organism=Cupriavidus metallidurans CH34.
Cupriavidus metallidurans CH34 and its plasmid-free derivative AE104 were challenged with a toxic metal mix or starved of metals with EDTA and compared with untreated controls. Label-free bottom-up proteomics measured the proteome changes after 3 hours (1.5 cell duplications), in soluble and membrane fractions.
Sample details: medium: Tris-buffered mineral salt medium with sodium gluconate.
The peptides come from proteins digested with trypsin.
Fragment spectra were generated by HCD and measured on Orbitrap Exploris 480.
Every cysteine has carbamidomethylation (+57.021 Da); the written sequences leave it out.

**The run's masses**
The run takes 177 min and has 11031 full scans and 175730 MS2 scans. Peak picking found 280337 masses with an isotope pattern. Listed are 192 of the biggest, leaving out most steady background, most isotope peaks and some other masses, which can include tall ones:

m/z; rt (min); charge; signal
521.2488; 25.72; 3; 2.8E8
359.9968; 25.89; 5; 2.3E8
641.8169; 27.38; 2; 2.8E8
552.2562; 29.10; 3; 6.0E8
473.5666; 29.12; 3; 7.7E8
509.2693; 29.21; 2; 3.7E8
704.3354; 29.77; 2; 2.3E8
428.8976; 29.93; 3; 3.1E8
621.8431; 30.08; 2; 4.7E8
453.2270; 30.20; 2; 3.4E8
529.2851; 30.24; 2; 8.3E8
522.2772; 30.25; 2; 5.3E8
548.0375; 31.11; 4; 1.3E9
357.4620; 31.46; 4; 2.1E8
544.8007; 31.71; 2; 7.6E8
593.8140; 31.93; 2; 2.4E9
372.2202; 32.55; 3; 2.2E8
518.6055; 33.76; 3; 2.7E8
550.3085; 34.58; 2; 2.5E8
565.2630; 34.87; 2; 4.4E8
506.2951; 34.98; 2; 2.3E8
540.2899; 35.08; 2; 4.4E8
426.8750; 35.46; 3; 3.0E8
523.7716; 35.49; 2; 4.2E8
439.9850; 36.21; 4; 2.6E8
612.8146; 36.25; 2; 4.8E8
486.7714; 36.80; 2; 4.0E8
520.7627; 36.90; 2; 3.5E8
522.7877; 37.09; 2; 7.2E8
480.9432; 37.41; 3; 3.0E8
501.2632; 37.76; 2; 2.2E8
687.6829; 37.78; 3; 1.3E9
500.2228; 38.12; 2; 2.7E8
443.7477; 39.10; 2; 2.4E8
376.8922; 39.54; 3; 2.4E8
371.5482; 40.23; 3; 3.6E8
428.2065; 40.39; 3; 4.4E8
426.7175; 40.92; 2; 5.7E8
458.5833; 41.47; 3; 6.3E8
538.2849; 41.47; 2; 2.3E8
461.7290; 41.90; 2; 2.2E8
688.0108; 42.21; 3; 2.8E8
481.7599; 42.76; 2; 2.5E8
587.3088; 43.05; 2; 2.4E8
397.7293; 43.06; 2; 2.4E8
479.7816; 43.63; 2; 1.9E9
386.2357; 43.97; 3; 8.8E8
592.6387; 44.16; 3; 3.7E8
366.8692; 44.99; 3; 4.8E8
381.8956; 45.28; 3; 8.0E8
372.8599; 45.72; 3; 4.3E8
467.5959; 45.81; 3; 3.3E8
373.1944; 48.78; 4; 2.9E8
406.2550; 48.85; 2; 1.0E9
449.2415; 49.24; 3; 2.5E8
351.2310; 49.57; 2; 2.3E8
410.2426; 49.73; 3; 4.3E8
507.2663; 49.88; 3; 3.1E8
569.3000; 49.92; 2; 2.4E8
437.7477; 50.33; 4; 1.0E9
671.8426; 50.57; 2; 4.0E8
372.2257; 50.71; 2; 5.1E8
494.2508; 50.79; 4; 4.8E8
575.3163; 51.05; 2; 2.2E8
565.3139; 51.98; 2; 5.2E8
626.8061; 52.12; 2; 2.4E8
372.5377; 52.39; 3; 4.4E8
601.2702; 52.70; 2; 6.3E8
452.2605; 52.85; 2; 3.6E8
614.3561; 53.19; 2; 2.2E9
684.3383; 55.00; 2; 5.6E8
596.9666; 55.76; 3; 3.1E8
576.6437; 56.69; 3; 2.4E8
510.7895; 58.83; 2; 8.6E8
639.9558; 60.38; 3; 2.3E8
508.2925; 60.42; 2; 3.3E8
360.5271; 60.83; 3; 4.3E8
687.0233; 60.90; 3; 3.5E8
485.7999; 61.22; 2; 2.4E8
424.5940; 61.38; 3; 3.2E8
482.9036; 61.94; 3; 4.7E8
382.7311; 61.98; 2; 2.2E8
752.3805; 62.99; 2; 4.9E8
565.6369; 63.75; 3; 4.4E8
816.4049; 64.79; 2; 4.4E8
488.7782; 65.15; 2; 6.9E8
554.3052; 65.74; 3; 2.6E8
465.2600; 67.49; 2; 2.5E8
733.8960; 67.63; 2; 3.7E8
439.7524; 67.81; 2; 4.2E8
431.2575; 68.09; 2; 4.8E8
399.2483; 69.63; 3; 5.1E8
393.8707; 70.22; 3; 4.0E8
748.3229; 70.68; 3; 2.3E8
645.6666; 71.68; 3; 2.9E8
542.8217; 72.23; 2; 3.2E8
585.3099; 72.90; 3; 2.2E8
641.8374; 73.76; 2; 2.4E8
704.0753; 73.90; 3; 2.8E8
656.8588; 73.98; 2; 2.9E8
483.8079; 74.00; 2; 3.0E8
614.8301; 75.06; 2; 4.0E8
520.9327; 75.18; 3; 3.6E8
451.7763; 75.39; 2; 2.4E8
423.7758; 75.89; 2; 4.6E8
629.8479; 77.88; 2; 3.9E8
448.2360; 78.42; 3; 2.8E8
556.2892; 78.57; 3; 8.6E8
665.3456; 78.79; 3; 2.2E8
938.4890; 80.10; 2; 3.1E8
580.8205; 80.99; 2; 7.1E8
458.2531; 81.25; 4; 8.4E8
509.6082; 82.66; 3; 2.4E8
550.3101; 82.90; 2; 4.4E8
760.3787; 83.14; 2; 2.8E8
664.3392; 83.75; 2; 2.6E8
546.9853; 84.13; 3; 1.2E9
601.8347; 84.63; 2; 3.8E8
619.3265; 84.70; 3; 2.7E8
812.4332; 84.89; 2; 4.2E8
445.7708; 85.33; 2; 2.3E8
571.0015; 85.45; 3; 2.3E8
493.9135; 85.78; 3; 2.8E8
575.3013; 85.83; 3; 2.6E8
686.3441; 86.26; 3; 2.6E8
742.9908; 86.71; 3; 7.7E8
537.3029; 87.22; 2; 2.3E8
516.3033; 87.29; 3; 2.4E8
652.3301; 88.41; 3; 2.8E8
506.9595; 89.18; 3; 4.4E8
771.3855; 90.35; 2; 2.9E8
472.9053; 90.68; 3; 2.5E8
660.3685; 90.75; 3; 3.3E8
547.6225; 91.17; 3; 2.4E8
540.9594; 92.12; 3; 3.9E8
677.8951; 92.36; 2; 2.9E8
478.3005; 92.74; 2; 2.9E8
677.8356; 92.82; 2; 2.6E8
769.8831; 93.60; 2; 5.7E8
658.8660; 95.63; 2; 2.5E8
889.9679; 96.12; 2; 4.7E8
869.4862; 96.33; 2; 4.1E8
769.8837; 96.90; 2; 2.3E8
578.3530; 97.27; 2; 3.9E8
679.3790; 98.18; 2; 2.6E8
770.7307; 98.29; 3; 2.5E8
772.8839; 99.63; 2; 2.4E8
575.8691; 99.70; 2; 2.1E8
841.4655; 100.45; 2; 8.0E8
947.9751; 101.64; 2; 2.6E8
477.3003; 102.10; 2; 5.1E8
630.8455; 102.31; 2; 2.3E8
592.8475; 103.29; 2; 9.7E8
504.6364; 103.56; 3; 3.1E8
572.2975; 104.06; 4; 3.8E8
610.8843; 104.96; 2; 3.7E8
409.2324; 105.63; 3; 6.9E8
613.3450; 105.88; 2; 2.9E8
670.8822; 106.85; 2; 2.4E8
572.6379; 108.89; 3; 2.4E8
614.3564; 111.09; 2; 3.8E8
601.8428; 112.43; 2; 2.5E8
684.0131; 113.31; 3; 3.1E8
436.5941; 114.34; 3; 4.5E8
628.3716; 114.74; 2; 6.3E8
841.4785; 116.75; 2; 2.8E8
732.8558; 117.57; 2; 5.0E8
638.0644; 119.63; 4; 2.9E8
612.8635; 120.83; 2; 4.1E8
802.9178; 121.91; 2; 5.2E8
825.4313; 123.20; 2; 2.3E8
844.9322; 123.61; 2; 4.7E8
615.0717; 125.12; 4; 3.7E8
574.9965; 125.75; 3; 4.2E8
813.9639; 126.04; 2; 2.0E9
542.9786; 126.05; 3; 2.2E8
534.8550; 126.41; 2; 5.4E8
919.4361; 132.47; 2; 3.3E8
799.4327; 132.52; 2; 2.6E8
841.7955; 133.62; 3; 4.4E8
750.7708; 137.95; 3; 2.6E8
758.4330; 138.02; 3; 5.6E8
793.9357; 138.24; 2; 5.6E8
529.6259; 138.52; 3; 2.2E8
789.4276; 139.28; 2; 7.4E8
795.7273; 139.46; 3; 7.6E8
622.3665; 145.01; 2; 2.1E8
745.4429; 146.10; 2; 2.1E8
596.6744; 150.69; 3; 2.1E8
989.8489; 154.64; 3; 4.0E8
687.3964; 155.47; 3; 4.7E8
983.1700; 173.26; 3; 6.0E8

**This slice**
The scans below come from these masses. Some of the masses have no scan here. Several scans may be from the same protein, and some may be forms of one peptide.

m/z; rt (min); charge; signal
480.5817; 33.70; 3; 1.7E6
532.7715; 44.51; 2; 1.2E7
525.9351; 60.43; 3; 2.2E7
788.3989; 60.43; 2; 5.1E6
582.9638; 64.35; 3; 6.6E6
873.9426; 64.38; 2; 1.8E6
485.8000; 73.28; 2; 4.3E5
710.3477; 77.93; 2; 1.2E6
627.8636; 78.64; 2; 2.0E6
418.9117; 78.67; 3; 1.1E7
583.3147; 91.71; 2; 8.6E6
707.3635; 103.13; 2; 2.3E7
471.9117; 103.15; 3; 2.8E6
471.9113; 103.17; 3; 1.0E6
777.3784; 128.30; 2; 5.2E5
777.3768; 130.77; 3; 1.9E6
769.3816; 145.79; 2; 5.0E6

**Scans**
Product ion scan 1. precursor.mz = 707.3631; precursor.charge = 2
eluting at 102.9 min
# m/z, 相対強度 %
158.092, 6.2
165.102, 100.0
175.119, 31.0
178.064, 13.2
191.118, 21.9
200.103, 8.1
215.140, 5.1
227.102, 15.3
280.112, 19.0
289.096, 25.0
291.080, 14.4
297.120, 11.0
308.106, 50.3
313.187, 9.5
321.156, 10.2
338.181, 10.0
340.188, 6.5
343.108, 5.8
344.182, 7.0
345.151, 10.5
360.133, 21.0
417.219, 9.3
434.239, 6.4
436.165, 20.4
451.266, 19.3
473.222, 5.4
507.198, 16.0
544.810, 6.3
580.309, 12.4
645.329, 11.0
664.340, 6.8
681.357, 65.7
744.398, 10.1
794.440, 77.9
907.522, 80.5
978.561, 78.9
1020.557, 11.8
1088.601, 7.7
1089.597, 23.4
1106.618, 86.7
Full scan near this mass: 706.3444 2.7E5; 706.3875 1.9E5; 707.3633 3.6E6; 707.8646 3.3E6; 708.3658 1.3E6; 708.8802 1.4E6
Ranking:
  FCQALITELYR (prob. 99%)
Source protein: Glutamate dehydrogenase (gdhA, Q1LD03)
What each peak is:
| m/z | ion |
|---|---|
| 175.12 | y(1) |
| 338.18 | y(2) |
| 451.27 | y(3) |
| 580.31 | y(4) |
| 681.36 | y(5) |
| 794.44 | y(6) |
| 907.52 | y(7) |
| 978.56 | y(8) |
| 1106.62 | y(9) |
| 308.11 | b(2) |
| 436.17 | b(3) |
| 507.20 | b(4) |
| 158.09 | y(1)-17 |
| 321.16 | y(2)-17 |
| 434.24 | y(3)-17 |
| 1088.60 | y(9)-18 |
| 1089.60 | y(9)-17 |
| 544.81 | y(9)-18(2+) |
| 280.11 | a(2) |
| 200.10 | QA internal |
| 215.14 | IT internal |
| 289.10 | CQ internal |
| 313.19 | QAL internal |
| 344.18 | ITE internal |
| 360.13 | CQA internal |

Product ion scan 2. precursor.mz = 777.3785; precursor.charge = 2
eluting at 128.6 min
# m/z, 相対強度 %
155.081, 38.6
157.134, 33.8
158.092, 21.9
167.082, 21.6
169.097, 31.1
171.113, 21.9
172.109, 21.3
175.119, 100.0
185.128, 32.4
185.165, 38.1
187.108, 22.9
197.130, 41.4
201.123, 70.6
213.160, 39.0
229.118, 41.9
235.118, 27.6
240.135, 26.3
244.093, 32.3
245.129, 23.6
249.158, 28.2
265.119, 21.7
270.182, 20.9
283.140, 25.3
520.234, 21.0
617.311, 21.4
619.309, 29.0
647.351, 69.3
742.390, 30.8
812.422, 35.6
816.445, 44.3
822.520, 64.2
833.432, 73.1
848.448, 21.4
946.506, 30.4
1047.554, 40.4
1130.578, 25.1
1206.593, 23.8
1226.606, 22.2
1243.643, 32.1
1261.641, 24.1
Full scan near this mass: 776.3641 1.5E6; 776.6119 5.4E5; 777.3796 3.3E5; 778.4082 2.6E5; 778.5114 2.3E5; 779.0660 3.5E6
Ranking:
  EVMM(ox)TLWPFVER (prob. 95%)
Source protein: Glutamate dehydrogenase (gdhA, Q1LD03)
What each peak is:
| m/z | ion |
|---|---|
| 175.12 | y(1) |
| 647.35 | y(5) |
| 833.43 | y(6) |
| 946.51 | y(7) |
| 1047.55 | y(8) |
| 229.12 | b(2) |
| 158.09 | y(1)-17 |
| 1261.64 | y(10)-64 |
| 201.12 | a(2) |

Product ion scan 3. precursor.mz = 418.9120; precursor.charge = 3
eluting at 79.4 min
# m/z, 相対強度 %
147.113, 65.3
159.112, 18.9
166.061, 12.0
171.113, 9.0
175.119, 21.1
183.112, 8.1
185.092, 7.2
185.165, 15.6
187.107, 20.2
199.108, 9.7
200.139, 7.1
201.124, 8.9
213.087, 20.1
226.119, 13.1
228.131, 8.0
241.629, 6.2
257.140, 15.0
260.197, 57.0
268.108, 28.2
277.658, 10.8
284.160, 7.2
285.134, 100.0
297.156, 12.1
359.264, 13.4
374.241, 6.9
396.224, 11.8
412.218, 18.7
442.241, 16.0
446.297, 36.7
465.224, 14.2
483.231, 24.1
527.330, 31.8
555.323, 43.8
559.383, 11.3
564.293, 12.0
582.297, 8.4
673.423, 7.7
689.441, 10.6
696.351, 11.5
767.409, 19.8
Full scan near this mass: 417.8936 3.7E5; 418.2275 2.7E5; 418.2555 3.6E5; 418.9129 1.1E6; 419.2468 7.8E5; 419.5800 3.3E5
Ranking:
  FHPTVNLSVLK (prob. 99%)
Source protein: Glutamate dehydrogenase (gdhA, Q1LD03)
What each peak is:
| m/z | ion |
|---|---|
| 147.11 | y(1) |
| 260.20 | y(2) |
| 359.26 | y(3) |
| 446.30 | y(4) |
| 559.38 | y(5) |
| 673.42 | y(6) |
| 285.13 | b(2) |
| 483.23 | b(4) |
| 582.30 | b(5) |
| 696.35 | b(6) |
| 465.22 | b(4)-18 |
| 564.29 | b(5)-18 |
| 257.14 | a(2) |
| 159.11 | SV-28 internal |
| 171.11 | PT-28 internal |
| 183.11 | TV-18 internal |
| 187.11 | SV internal |
| 199.11 | PT internal |
| 201.12 | TV internal |
| 412.22 | PTVN internal |

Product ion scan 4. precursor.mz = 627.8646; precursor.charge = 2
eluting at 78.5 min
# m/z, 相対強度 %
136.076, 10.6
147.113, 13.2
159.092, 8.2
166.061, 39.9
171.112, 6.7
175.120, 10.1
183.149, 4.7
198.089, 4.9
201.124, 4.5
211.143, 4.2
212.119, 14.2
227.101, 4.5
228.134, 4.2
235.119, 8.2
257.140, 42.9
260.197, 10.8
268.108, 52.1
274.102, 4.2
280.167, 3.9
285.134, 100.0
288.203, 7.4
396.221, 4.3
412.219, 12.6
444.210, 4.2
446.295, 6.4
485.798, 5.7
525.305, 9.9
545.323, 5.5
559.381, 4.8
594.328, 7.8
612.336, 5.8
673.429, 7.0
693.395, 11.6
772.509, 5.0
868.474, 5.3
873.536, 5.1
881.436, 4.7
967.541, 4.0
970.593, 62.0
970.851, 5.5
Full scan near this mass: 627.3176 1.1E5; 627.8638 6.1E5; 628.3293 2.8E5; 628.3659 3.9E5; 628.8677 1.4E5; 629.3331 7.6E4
Same neutral mass as scan 3, in a different charge state. Recurring here: that scan's b(2), y(1), y(2), y(4), y(5) and y(6).
Ranking:
  FHPTVNLSVLK (prob. 99%)
Source protein: Glutamate dehydrogenase (gdhA, Q1LD03)
What each peak is:
| m/z | ion |
|---|---|
| 147.11 | y(1) |
| 260.20 | y(2) |
| 446.30 | y(4) |
| 559.38 | y(5) |
| 673.43 | y(6) |
| 873.54 | y(8) |
| 970.59 | y(9) |
| 485.80 | y(9)(2+) |
| 285.13 | b(2) |
| 545.32 | y(10)-18(2+) |
| 257.14 | a(2) |
| 201.12 | TV internal |
| 228.13 | NL internal |
| 235.12 | HP internal |
| 412.22 | PTVN internal |
| 525.31 | PTVNL internal |
| 612.34 | PTVNLS internal |

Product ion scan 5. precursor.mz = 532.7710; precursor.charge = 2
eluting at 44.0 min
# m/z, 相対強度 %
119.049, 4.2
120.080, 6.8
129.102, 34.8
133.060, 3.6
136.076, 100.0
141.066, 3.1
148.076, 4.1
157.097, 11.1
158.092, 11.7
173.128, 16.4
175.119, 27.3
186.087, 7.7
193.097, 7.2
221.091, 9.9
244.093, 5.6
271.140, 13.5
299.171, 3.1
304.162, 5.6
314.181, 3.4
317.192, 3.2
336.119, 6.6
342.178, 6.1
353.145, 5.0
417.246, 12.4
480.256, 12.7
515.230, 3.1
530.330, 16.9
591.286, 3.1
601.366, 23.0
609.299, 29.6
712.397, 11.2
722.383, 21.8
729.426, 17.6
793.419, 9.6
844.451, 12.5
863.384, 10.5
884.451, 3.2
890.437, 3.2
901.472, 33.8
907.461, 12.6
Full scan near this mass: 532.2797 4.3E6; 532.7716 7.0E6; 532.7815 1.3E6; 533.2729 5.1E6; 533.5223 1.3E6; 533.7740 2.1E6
Ranking:
  YGDQALLER (prob. 99%)
Source protein: Glutamate dehydrogenase (gdhA, Q1LD03)
What each peak is:
| m/z | ion |
|---|---|
| 175.12 | y(1) |
| 304.16 | y(2) |
| 417.25 | y(3) |
| 530.33 | y(4) |
| 601.37 | y(5) |
| 729.43 | y(6) |
| 844.45 | y(7) |
| 901.47 | y(8) |
| 221.09 | b(2) |
| 336.12 | b(3) |
| 158.09 | y(1)-17 |
| 712.40 | y(6)-17 |
| 884.45 | y(8)-17 |
| 193.10 | a(2) |
| 244.09 | DQ internal |
| 136.08 | Imm-Y |
Likely co-fragmented peptide: GVNAIEYAAR [z=2] - b(2) 157.10, b(3) 271.14, y(3) 317.19, b(4) 342.18, y(4) 480.26, y(5) 609.30, y(6) 722.38, y(7) 793.42, y(8) 907.46

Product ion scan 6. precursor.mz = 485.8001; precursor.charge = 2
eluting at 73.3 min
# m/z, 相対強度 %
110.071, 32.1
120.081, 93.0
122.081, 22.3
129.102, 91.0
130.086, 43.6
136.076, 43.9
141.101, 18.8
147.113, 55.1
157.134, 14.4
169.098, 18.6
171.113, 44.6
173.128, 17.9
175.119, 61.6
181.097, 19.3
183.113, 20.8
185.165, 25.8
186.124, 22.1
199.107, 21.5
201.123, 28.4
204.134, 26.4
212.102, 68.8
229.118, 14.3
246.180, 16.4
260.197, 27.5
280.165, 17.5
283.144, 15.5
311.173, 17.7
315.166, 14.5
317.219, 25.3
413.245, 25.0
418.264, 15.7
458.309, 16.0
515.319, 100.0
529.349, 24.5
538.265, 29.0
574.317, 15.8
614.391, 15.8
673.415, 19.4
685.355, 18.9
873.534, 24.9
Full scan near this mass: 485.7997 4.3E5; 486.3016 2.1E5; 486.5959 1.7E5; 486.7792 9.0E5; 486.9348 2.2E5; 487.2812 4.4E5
Relative to scan 3, this peptide measures about 284.13 Da lighter. The peaks in common include that scan's y(1) and y(2). Moved by the same mass: scan 3's b(4) to 199.11 (b(2) here).
Ranking:
  PTVNLSVLK (prob. 99%)
Source protein: Glutamate dehydrogenase (gdhA, Q1LD03)
What each peak is:
| m/z | ion |
|---|---|
| 147.11 | y(1) |
| 260.20 | y(2) |
| 873.53 | y(8) |
| 199.11 | b(2) |
| 129.10 | y(1)-18 |
| 130.09 | y(1)-17 |
| 181.10 | b(2)-18 |
| 280.17 | b(3)-18 |
| 171.11 | a(2) |
| 315.17 | TVN internal |

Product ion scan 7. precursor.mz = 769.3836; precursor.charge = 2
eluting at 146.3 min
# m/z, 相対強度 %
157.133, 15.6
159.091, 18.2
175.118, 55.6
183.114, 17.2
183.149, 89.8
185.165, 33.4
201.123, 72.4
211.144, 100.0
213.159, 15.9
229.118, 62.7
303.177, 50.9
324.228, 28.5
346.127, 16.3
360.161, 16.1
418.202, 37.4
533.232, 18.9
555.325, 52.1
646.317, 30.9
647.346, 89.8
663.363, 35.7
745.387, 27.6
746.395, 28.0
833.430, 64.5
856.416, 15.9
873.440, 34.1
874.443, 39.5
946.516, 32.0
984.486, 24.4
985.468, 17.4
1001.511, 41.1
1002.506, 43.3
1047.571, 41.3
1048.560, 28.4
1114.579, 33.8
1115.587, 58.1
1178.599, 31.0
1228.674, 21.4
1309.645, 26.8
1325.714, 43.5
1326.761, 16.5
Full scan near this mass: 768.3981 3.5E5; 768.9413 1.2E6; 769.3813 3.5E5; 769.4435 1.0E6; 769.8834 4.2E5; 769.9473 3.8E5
Against scan 2, this peptide measures about 15.99 Da lighter. Shared peaks include that scan's b(2), y(1), y(5), y(6), y(7) and y(8).
Ranking:
  EVMMTLWPFVER (prob. 99%)
Source protein: Glutamate dehydrogenase (gdhA, Q1LD03)
What each peak is:
| m/z | ion |
|---|---|
| 175.12 | y(1) |
| 647.35 | y(5) |
| 833.43 | y(6) |
| 946.52 | y(7) |
| 1047.57 | y(8) |
| 1178.60 | y(9) |
| 1309.65 | y(10) |
| 229.12 | b(2) |
| 360.16 | b(3) |
| 646.32 | y(10)-18(2+) |
| 201.12 | a(2) |
| 159.09 | Imm-W |

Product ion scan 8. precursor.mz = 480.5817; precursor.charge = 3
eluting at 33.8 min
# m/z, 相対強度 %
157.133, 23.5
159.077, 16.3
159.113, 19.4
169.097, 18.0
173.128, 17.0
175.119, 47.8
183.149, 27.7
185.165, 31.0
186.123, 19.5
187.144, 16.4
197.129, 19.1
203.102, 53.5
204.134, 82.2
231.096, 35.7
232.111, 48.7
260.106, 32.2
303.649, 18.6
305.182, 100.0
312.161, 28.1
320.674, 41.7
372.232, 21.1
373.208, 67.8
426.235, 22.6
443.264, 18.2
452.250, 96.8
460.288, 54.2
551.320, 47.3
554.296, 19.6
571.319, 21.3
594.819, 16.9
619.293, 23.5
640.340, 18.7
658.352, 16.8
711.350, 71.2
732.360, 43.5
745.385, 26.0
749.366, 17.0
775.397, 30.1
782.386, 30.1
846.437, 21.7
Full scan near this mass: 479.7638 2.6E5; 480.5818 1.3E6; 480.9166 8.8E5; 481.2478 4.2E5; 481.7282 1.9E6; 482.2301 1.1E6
Ranking:
  KLSNQSACVFTGK (prob. 99%)
Source protein: Glutamate dehydrogenase (gdhA, Q1LD03)
What each peak is:
| m/z | ion |
|---|---|
| 204.13 | y(2) |
| 305.18 | y(3) |
| 452.25 | y(4) |
| 551.32 | y(5) |
| 711.35 | y(6) |
| 782.39 | y(7) |
| 443.26 | b(4) |
| 571.32 | b(5) |
| 658.35 | b(6) |
| 186.12 | y(2)-18 |
| 426.24 | b(4)-17 |
| 554.30 | b(5)-17 |
| 640.34 | b(6)-18 |
| 320.67 | b(6)-18(2+) |
| 159.08 | SA internal |
| 232.11 | CV-28 internal |
| 260.11 | CV internal |

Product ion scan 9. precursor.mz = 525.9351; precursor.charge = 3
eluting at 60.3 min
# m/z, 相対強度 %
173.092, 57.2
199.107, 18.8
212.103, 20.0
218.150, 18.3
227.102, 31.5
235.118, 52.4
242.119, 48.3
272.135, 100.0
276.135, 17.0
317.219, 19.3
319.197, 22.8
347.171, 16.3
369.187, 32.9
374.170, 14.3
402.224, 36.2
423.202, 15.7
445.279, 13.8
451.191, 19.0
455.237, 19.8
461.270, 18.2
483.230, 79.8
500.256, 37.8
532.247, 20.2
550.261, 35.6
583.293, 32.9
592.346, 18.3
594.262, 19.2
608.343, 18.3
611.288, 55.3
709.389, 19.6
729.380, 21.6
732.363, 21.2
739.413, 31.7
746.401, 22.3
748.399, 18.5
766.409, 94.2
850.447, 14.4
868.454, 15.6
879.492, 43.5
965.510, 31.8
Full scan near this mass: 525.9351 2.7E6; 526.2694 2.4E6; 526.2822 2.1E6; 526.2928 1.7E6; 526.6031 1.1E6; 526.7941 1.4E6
Ranking:
  RDPNQPEFFQAVK (prob. 99%)
Source protein: Glutamate dehydrogenase (gdhA, Q1LD03)
What each peak is:
| m/z | ion |
|---|---|
| 317.22 | y(3) |
| 445.28 | y(4) |
| 592.35 | y(5) |
| 739.41 | y(6) |
| 868.45 | y(7) |
| 965.51 | y(8) |
| 272.14 | b(2) |
| 369.19 | b(3) |
| 483.23 | b(4) |
| 242.12 | b(4)(2+) |
| 611.29 | b(5) |
| 850.45 | y(7)-18 |
| 594.26 | b(5)-17 |
| 455.24 | a(4) |
| 583.29 | a(5) |
| 347.17 | FQA internal |
| 374.17 | PEF internal |
| 423.20 | FFQ internal |

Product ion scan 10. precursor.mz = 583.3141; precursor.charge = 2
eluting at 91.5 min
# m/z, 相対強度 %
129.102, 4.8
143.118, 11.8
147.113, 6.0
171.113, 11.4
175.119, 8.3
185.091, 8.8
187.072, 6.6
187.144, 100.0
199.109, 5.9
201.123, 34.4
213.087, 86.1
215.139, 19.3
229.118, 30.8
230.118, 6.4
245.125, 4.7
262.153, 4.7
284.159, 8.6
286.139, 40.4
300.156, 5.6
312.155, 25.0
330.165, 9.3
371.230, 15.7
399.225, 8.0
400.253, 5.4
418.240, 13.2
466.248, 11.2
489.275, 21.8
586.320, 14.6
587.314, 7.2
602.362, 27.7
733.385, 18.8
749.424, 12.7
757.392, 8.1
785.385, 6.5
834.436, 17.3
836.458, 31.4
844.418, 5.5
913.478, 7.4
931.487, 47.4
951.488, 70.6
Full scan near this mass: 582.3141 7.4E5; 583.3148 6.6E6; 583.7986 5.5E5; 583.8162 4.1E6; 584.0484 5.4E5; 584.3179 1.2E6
Ranking:
  TLDSFLAGVSR (prob. 99%)
Source protein: Glutamate dehydrogenase (gdhA, Q1LD03)
What each peak is:
| m/z | ion |
|---|---|
| 175.12 | y(1) |
| 262.15 | y(2) |
| 418.24 | y(4) |
| 489.28 | y(5) |
| 602.36 | y(6) |
| 749.42 | y(7) |
| 836.46 | y(8) |
| 951.49 | y(9) |
| 215.14 | b(2) |
| 330.17 | b(3) |
| 245.13 | y(2)-17 |
| 312.16 | b(3)-18 |
| 187.14 | a(2) |
| 201.12 | LD-28 internal |
| 229.12 | LD internal |

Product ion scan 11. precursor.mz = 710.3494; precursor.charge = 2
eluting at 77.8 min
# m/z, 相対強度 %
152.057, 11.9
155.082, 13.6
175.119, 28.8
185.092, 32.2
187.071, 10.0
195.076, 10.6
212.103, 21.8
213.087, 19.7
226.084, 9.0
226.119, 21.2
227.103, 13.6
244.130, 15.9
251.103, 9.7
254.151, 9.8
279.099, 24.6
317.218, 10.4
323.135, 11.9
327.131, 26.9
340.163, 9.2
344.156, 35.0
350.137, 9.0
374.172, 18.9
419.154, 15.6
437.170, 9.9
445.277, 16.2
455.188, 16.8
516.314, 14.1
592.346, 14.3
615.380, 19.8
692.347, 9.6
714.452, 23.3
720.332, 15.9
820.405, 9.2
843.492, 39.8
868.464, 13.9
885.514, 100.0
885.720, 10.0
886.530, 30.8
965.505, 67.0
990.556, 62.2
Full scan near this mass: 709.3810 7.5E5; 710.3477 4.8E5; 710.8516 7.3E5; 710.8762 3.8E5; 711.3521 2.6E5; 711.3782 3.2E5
Relative to scan 9, this peptide measures about 156.10 Da lighter. Shared peaks include that scan's y(3), y(4), y(5), y(7) and y(8). Moved by the same mass: scan 9's b(3) to 213.09 (b(2) here), b(4) to 327.13 (b(3) here), b(5) to 455.19 (b(4) here).
Ranking:
  DPNQPEFFQAVK (prob. 99%)
Source protein: Glutamate dehydrogenase (gdhA, Q1LD03)
What each peak is:
| m/z | ion |
|---|---|
| 317.22 | y(3) |
| 445.28 | y(4) |
| 592.35 | y(5) |
| 868.46 | y(7) |
| 965.51 | y(8) |
| 213.09 | b(2) |
| 327.13 | b(3) |
| 455.19 | b(4) |
| 195.08 | b(2)-18 |
| 185.09 | a(2) |
| 340.16 | PNQ internal |
| 374.17 | PEF internal |
| 720.33 | PEFFQA internal |
Likely co-fragmented peptide: ADDKFEVVVLER [z=2] - y(1) 175.12, b(2) 187.07, y(4) 516.31, y(5) 615.38, y(6) 714.45, y(7) 843.49, y(8) 990.56

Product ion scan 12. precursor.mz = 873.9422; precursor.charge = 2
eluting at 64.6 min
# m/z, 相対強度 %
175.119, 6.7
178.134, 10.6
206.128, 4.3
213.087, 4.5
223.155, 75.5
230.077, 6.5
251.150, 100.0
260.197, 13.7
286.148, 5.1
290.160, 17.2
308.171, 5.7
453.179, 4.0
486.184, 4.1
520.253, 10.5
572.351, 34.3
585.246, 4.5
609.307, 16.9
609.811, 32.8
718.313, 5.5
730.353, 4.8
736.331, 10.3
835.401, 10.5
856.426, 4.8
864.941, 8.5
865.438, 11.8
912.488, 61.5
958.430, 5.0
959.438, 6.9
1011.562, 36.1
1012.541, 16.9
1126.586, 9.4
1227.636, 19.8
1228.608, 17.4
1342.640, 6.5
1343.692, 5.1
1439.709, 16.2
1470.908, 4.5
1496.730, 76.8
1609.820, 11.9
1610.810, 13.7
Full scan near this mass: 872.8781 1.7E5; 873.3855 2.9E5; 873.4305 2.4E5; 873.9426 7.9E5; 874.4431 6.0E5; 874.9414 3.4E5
Ranking:
  HLGPDTDVPAGDIGVGAR (prob. 99%)
Source protein: Glutamate dehydrogenase (gdhA, Q1LD03)
What each peak is:
| m/z | ion |
|---|---|
| 175.12 | y(1) |
| 572.35 | y(6) |
| 912.49 | y(10) |
| 1011.56 | y(11) |
| 1126.59 | y(12) |
| 1227.64 | y(13) |
| 1342.64 | y(14) |
| 1439.71 | y(15) |
| 1496.73 | y(16) |
| 1609.82 | y(17) |
| 251.15 | b(2) |
| 308.17 | b(3) |
| 520.25 | b(5) |
| 736.33 | b(7) |
| 835.40 | b(8) |
| 286.15 | y(3)-17 |
| 290.16 | b(3)-18 |
| 718.31 | b(7)-18 |
| 223.16 | a(2) |
| 864.94 | prec-18(2+) |
| 865.44 | prec-17(2+) |
| 213.09 | PD internal |
| 1610.81 | y(17) M+1 |

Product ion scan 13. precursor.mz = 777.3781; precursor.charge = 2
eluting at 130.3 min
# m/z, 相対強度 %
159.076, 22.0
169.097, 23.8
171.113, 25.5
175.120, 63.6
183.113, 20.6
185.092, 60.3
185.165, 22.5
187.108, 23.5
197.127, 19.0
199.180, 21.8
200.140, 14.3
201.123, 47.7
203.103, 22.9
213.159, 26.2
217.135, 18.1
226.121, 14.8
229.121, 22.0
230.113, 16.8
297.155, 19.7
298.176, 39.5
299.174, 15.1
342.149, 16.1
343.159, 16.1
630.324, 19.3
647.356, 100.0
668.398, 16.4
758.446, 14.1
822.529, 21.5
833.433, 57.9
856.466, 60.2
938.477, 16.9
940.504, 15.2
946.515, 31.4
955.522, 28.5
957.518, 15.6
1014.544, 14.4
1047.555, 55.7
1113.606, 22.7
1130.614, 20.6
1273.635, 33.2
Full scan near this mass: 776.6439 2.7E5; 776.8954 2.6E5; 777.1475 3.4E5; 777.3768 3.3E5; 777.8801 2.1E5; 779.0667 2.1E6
The same precursor as scan 2, but 2 min later. Recurring here: that scan's b(2), y(1), y(5), y(6), y(7) and y(8).
Ranking:
  EVMM(ox)TLWPFVER (prob. 98%)
Source protein: Glutamate dehydrogenase (gdhA, Q1LD03)
What each peak is:
| m/z | ion |
|---|---|
| 175.12 | y(1) |
| 647.36 | y(5) |
| 833.43 | y(6) |
| 946.52 | y(7) |
| 1047.56 | y(8) |
| 229.12 | b(2) |
| 630.32 | y(5)-17 |
| 342.15 | b(3)-18 |
| 201.12 | a(2) |

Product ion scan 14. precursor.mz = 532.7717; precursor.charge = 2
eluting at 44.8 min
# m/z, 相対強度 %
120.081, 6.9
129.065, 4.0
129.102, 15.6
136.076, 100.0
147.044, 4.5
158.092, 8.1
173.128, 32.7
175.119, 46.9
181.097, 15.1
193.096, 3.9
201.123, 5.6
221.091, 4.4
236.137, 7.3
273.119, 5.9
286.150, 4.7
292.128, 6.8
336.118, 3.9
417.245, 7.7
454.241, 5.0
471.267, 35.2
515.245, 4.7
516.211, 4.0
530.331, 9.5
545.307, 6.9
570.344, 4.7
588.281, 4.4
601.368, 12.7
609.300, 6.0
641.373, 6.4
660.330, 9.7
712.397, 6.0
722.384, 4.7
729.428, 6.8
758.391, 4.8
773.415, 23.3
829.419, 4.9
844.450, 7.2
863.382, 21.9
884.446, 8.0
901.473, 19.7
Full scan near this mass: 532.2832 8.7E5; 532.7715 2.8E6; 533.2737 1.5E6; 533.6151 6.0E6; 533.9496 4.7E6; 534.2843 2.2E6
The same precursor as scan 5. The peaks in common include scan 5's b(3), y(1), y(3), y(4), y(5), y(6), y(7) and y(8).
Ranking:
  YGDQALLER (prob. 99%)
Source protein: Glutamate dehydrogenase (gdhA, Q1LD03)
What each peak is:
| m/z | ion |
|---|---|
| 175.12 | y(1) |
| 417.25 | y(3) |
| 530.33 | y(4) |
| 601.37 | y(5) |
| 729.43 | y(6) |
| 844.45 | y(7) |
| 901.47 | y(8) |
| 221.09 | b(2) |
| 336.12 | b(3) |
| 158.09 | y(1)-17 |
| 286.15 | y(2)-18 |
| 712.40 | y(6)-17 |
| 884.45 | y(8)-17 |
| 193.10 | a(2) |
| 136.08 | Imm-Y |

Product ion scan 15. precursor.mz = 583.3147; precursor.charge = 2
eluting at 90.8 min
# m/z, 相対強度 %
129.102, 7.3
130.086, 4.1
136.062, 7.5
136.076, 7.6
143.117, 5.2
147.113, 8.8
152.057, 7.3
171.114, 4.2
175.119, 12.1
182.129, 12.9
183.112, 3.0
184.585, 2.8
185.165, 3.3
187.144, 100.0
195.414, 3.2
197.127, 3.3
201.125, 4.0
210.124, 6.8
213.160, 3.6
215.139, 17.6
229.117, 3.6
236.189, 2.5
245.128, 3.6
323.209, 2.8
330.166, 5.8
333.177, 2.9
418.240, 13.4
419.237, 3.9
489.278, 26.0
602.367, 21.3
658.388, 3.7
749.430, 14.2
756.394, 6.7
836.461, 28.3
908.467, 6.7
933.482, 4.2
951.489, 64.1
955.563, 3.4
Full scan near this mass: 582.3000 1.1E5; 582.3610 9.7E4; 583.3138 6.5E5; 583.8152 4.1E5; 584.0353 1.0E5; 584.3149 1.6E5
The same precursor as scan 10. The peaks in common include that scan's b(3), y(1), y(4), y(5), y(6), y(7), y(8) and y(9).
Ranking:
  TLDSFLAGVSR (prob. 99%)
Source protein: Glutamate dehydrogenase (gdhA, Q1LD03)
What each peak is:
| m/z | ion |
|---|---|
| 175.12 | y(1) |
| 418.24 | y(4) |
| 489.28 | y(5) |
| 602.37 | y(6) |
| 749.43 | y(7) |
| 836.46 | y(8) |
| 951.49 | y(9) |
| 215.14 | b(2) |
| 330.17 | b(3) |
| 933.48 | y(9)-18 |
| 197.13 | b(2)-18 |
| 187.14 | a(2) |
| 201.13 | LD-28 internal |
| 229.12 | LD internal |

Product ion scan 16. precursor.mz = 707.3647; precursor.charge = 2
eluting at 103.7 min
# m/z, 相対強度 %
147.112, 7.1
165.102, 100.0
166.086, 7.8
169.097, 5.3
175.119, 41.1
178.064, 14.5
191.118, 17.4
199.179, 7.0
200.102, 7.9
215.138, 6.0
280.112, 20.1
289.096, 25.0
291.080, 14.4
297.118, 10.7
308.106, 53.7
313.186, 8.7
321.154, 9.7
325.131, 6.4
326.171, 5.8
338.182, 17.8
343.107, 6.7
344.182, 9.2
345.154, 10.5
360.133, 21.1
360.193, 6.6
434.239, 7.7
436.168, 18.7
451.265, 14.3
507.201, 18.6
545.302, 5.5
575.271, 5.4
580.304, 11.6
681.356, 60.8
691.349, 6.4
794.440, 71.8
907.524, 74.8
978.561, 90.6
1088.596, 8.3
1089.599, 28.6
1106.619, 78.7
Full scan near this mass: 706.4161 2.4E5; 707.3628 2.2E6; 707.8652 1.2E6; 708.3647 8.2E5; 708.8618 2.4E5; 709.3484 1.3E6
The same precursor as scan 1. The peaks in common include that scan's y(2), y(3), y(4), y(5), y(6), y(7), y(8) and y(9).
Ranking:
  FCQALITELYR (prob. 99%)
Source protein: Glutamate dehydrogenase (gdhA, Q1LD03)
What each peak is:
| m/z | ion |
|---|---|
| 175.12 | y(1) |
| 338.18 | y(2) |
| 451.27 | y(3) |
| 580.30 | y(4) |
| 681.36 | y(5) |
| 794.44 | y(6) |
| 907.52 | y(7) |
| 978.56 | y(8) |
| 1106.62 | y(9) |
| 308.11 | b(2) |
| 436.17 | b(3) |
| 507.20 | b(4) |
| 321.15 | y(2)-17 |
| 434.24 | y(3)-17 |
| 1089.60 | y(9)-17 |
| 545.30 | y(9)-17(2+) |
| 280.11 | a(2) |
| 200.10 | QA internal |
| 215.14 | IT internal |
| 289.10 | CQ internal |
| 313.19 | QAL internal |
| 326.17 | ITE-18 internal |
| 344.18 | ITE internal |
| 360.13 | CQA internal |

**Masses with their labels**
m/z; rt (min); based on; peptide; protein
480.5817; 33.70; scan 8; KLSNQSACVFTGK; gdhA
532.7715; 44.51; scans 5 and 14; YGDQALLER; gdhA
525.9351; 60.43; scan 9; RDPNQPEFFQAVK; gdhA
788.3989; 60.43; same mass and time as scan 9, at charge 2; RDPNQPEFFQAVK; gdhA
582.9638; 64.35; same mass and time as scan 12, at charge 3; HLGPDTDVPAGDIGVGAR; gdhA
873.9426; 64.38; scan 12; HLGPDTDVPAGDIGVGAR; gdhA
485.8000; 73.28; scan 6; PTVNLSVLK; gdhA
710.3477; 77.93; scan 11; DPNQPEFFQAVK; gdhA
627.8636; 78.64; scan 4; FHPTVNLSVLK; gdhA
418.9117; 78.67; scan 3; FHPTVNLSVLK; gdhA
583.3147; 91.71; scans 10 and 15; TLDSFLAGVSR; gdhA
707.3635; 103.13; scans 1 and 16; FCQALITELYR; gdhA
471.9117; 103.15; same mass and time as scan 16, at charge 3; FCQALITELYR; gdhA
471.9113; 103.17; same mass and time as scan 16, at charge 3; FCQALITELYR; gdhA
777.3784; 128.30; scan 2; EVMM(ox)TLWPFVER; gdhA
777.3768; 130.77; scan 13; EVMM(ox)TLWPFVER; gdhA
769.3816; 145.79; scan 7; EVMMTLWPFVER; gdhA

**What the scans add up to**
- Scans 1, 2, 3, 4, 5, 6, 7, 8, 9, 10, 11, 12, 13, 14, 15 and 16: 10 peptides of Glutamate dehydrogenase (gdhA, Q1LD03). These scans cover residues 20-55, 59-67, 111-121, 160-188 and 199-211 of its 462 residues.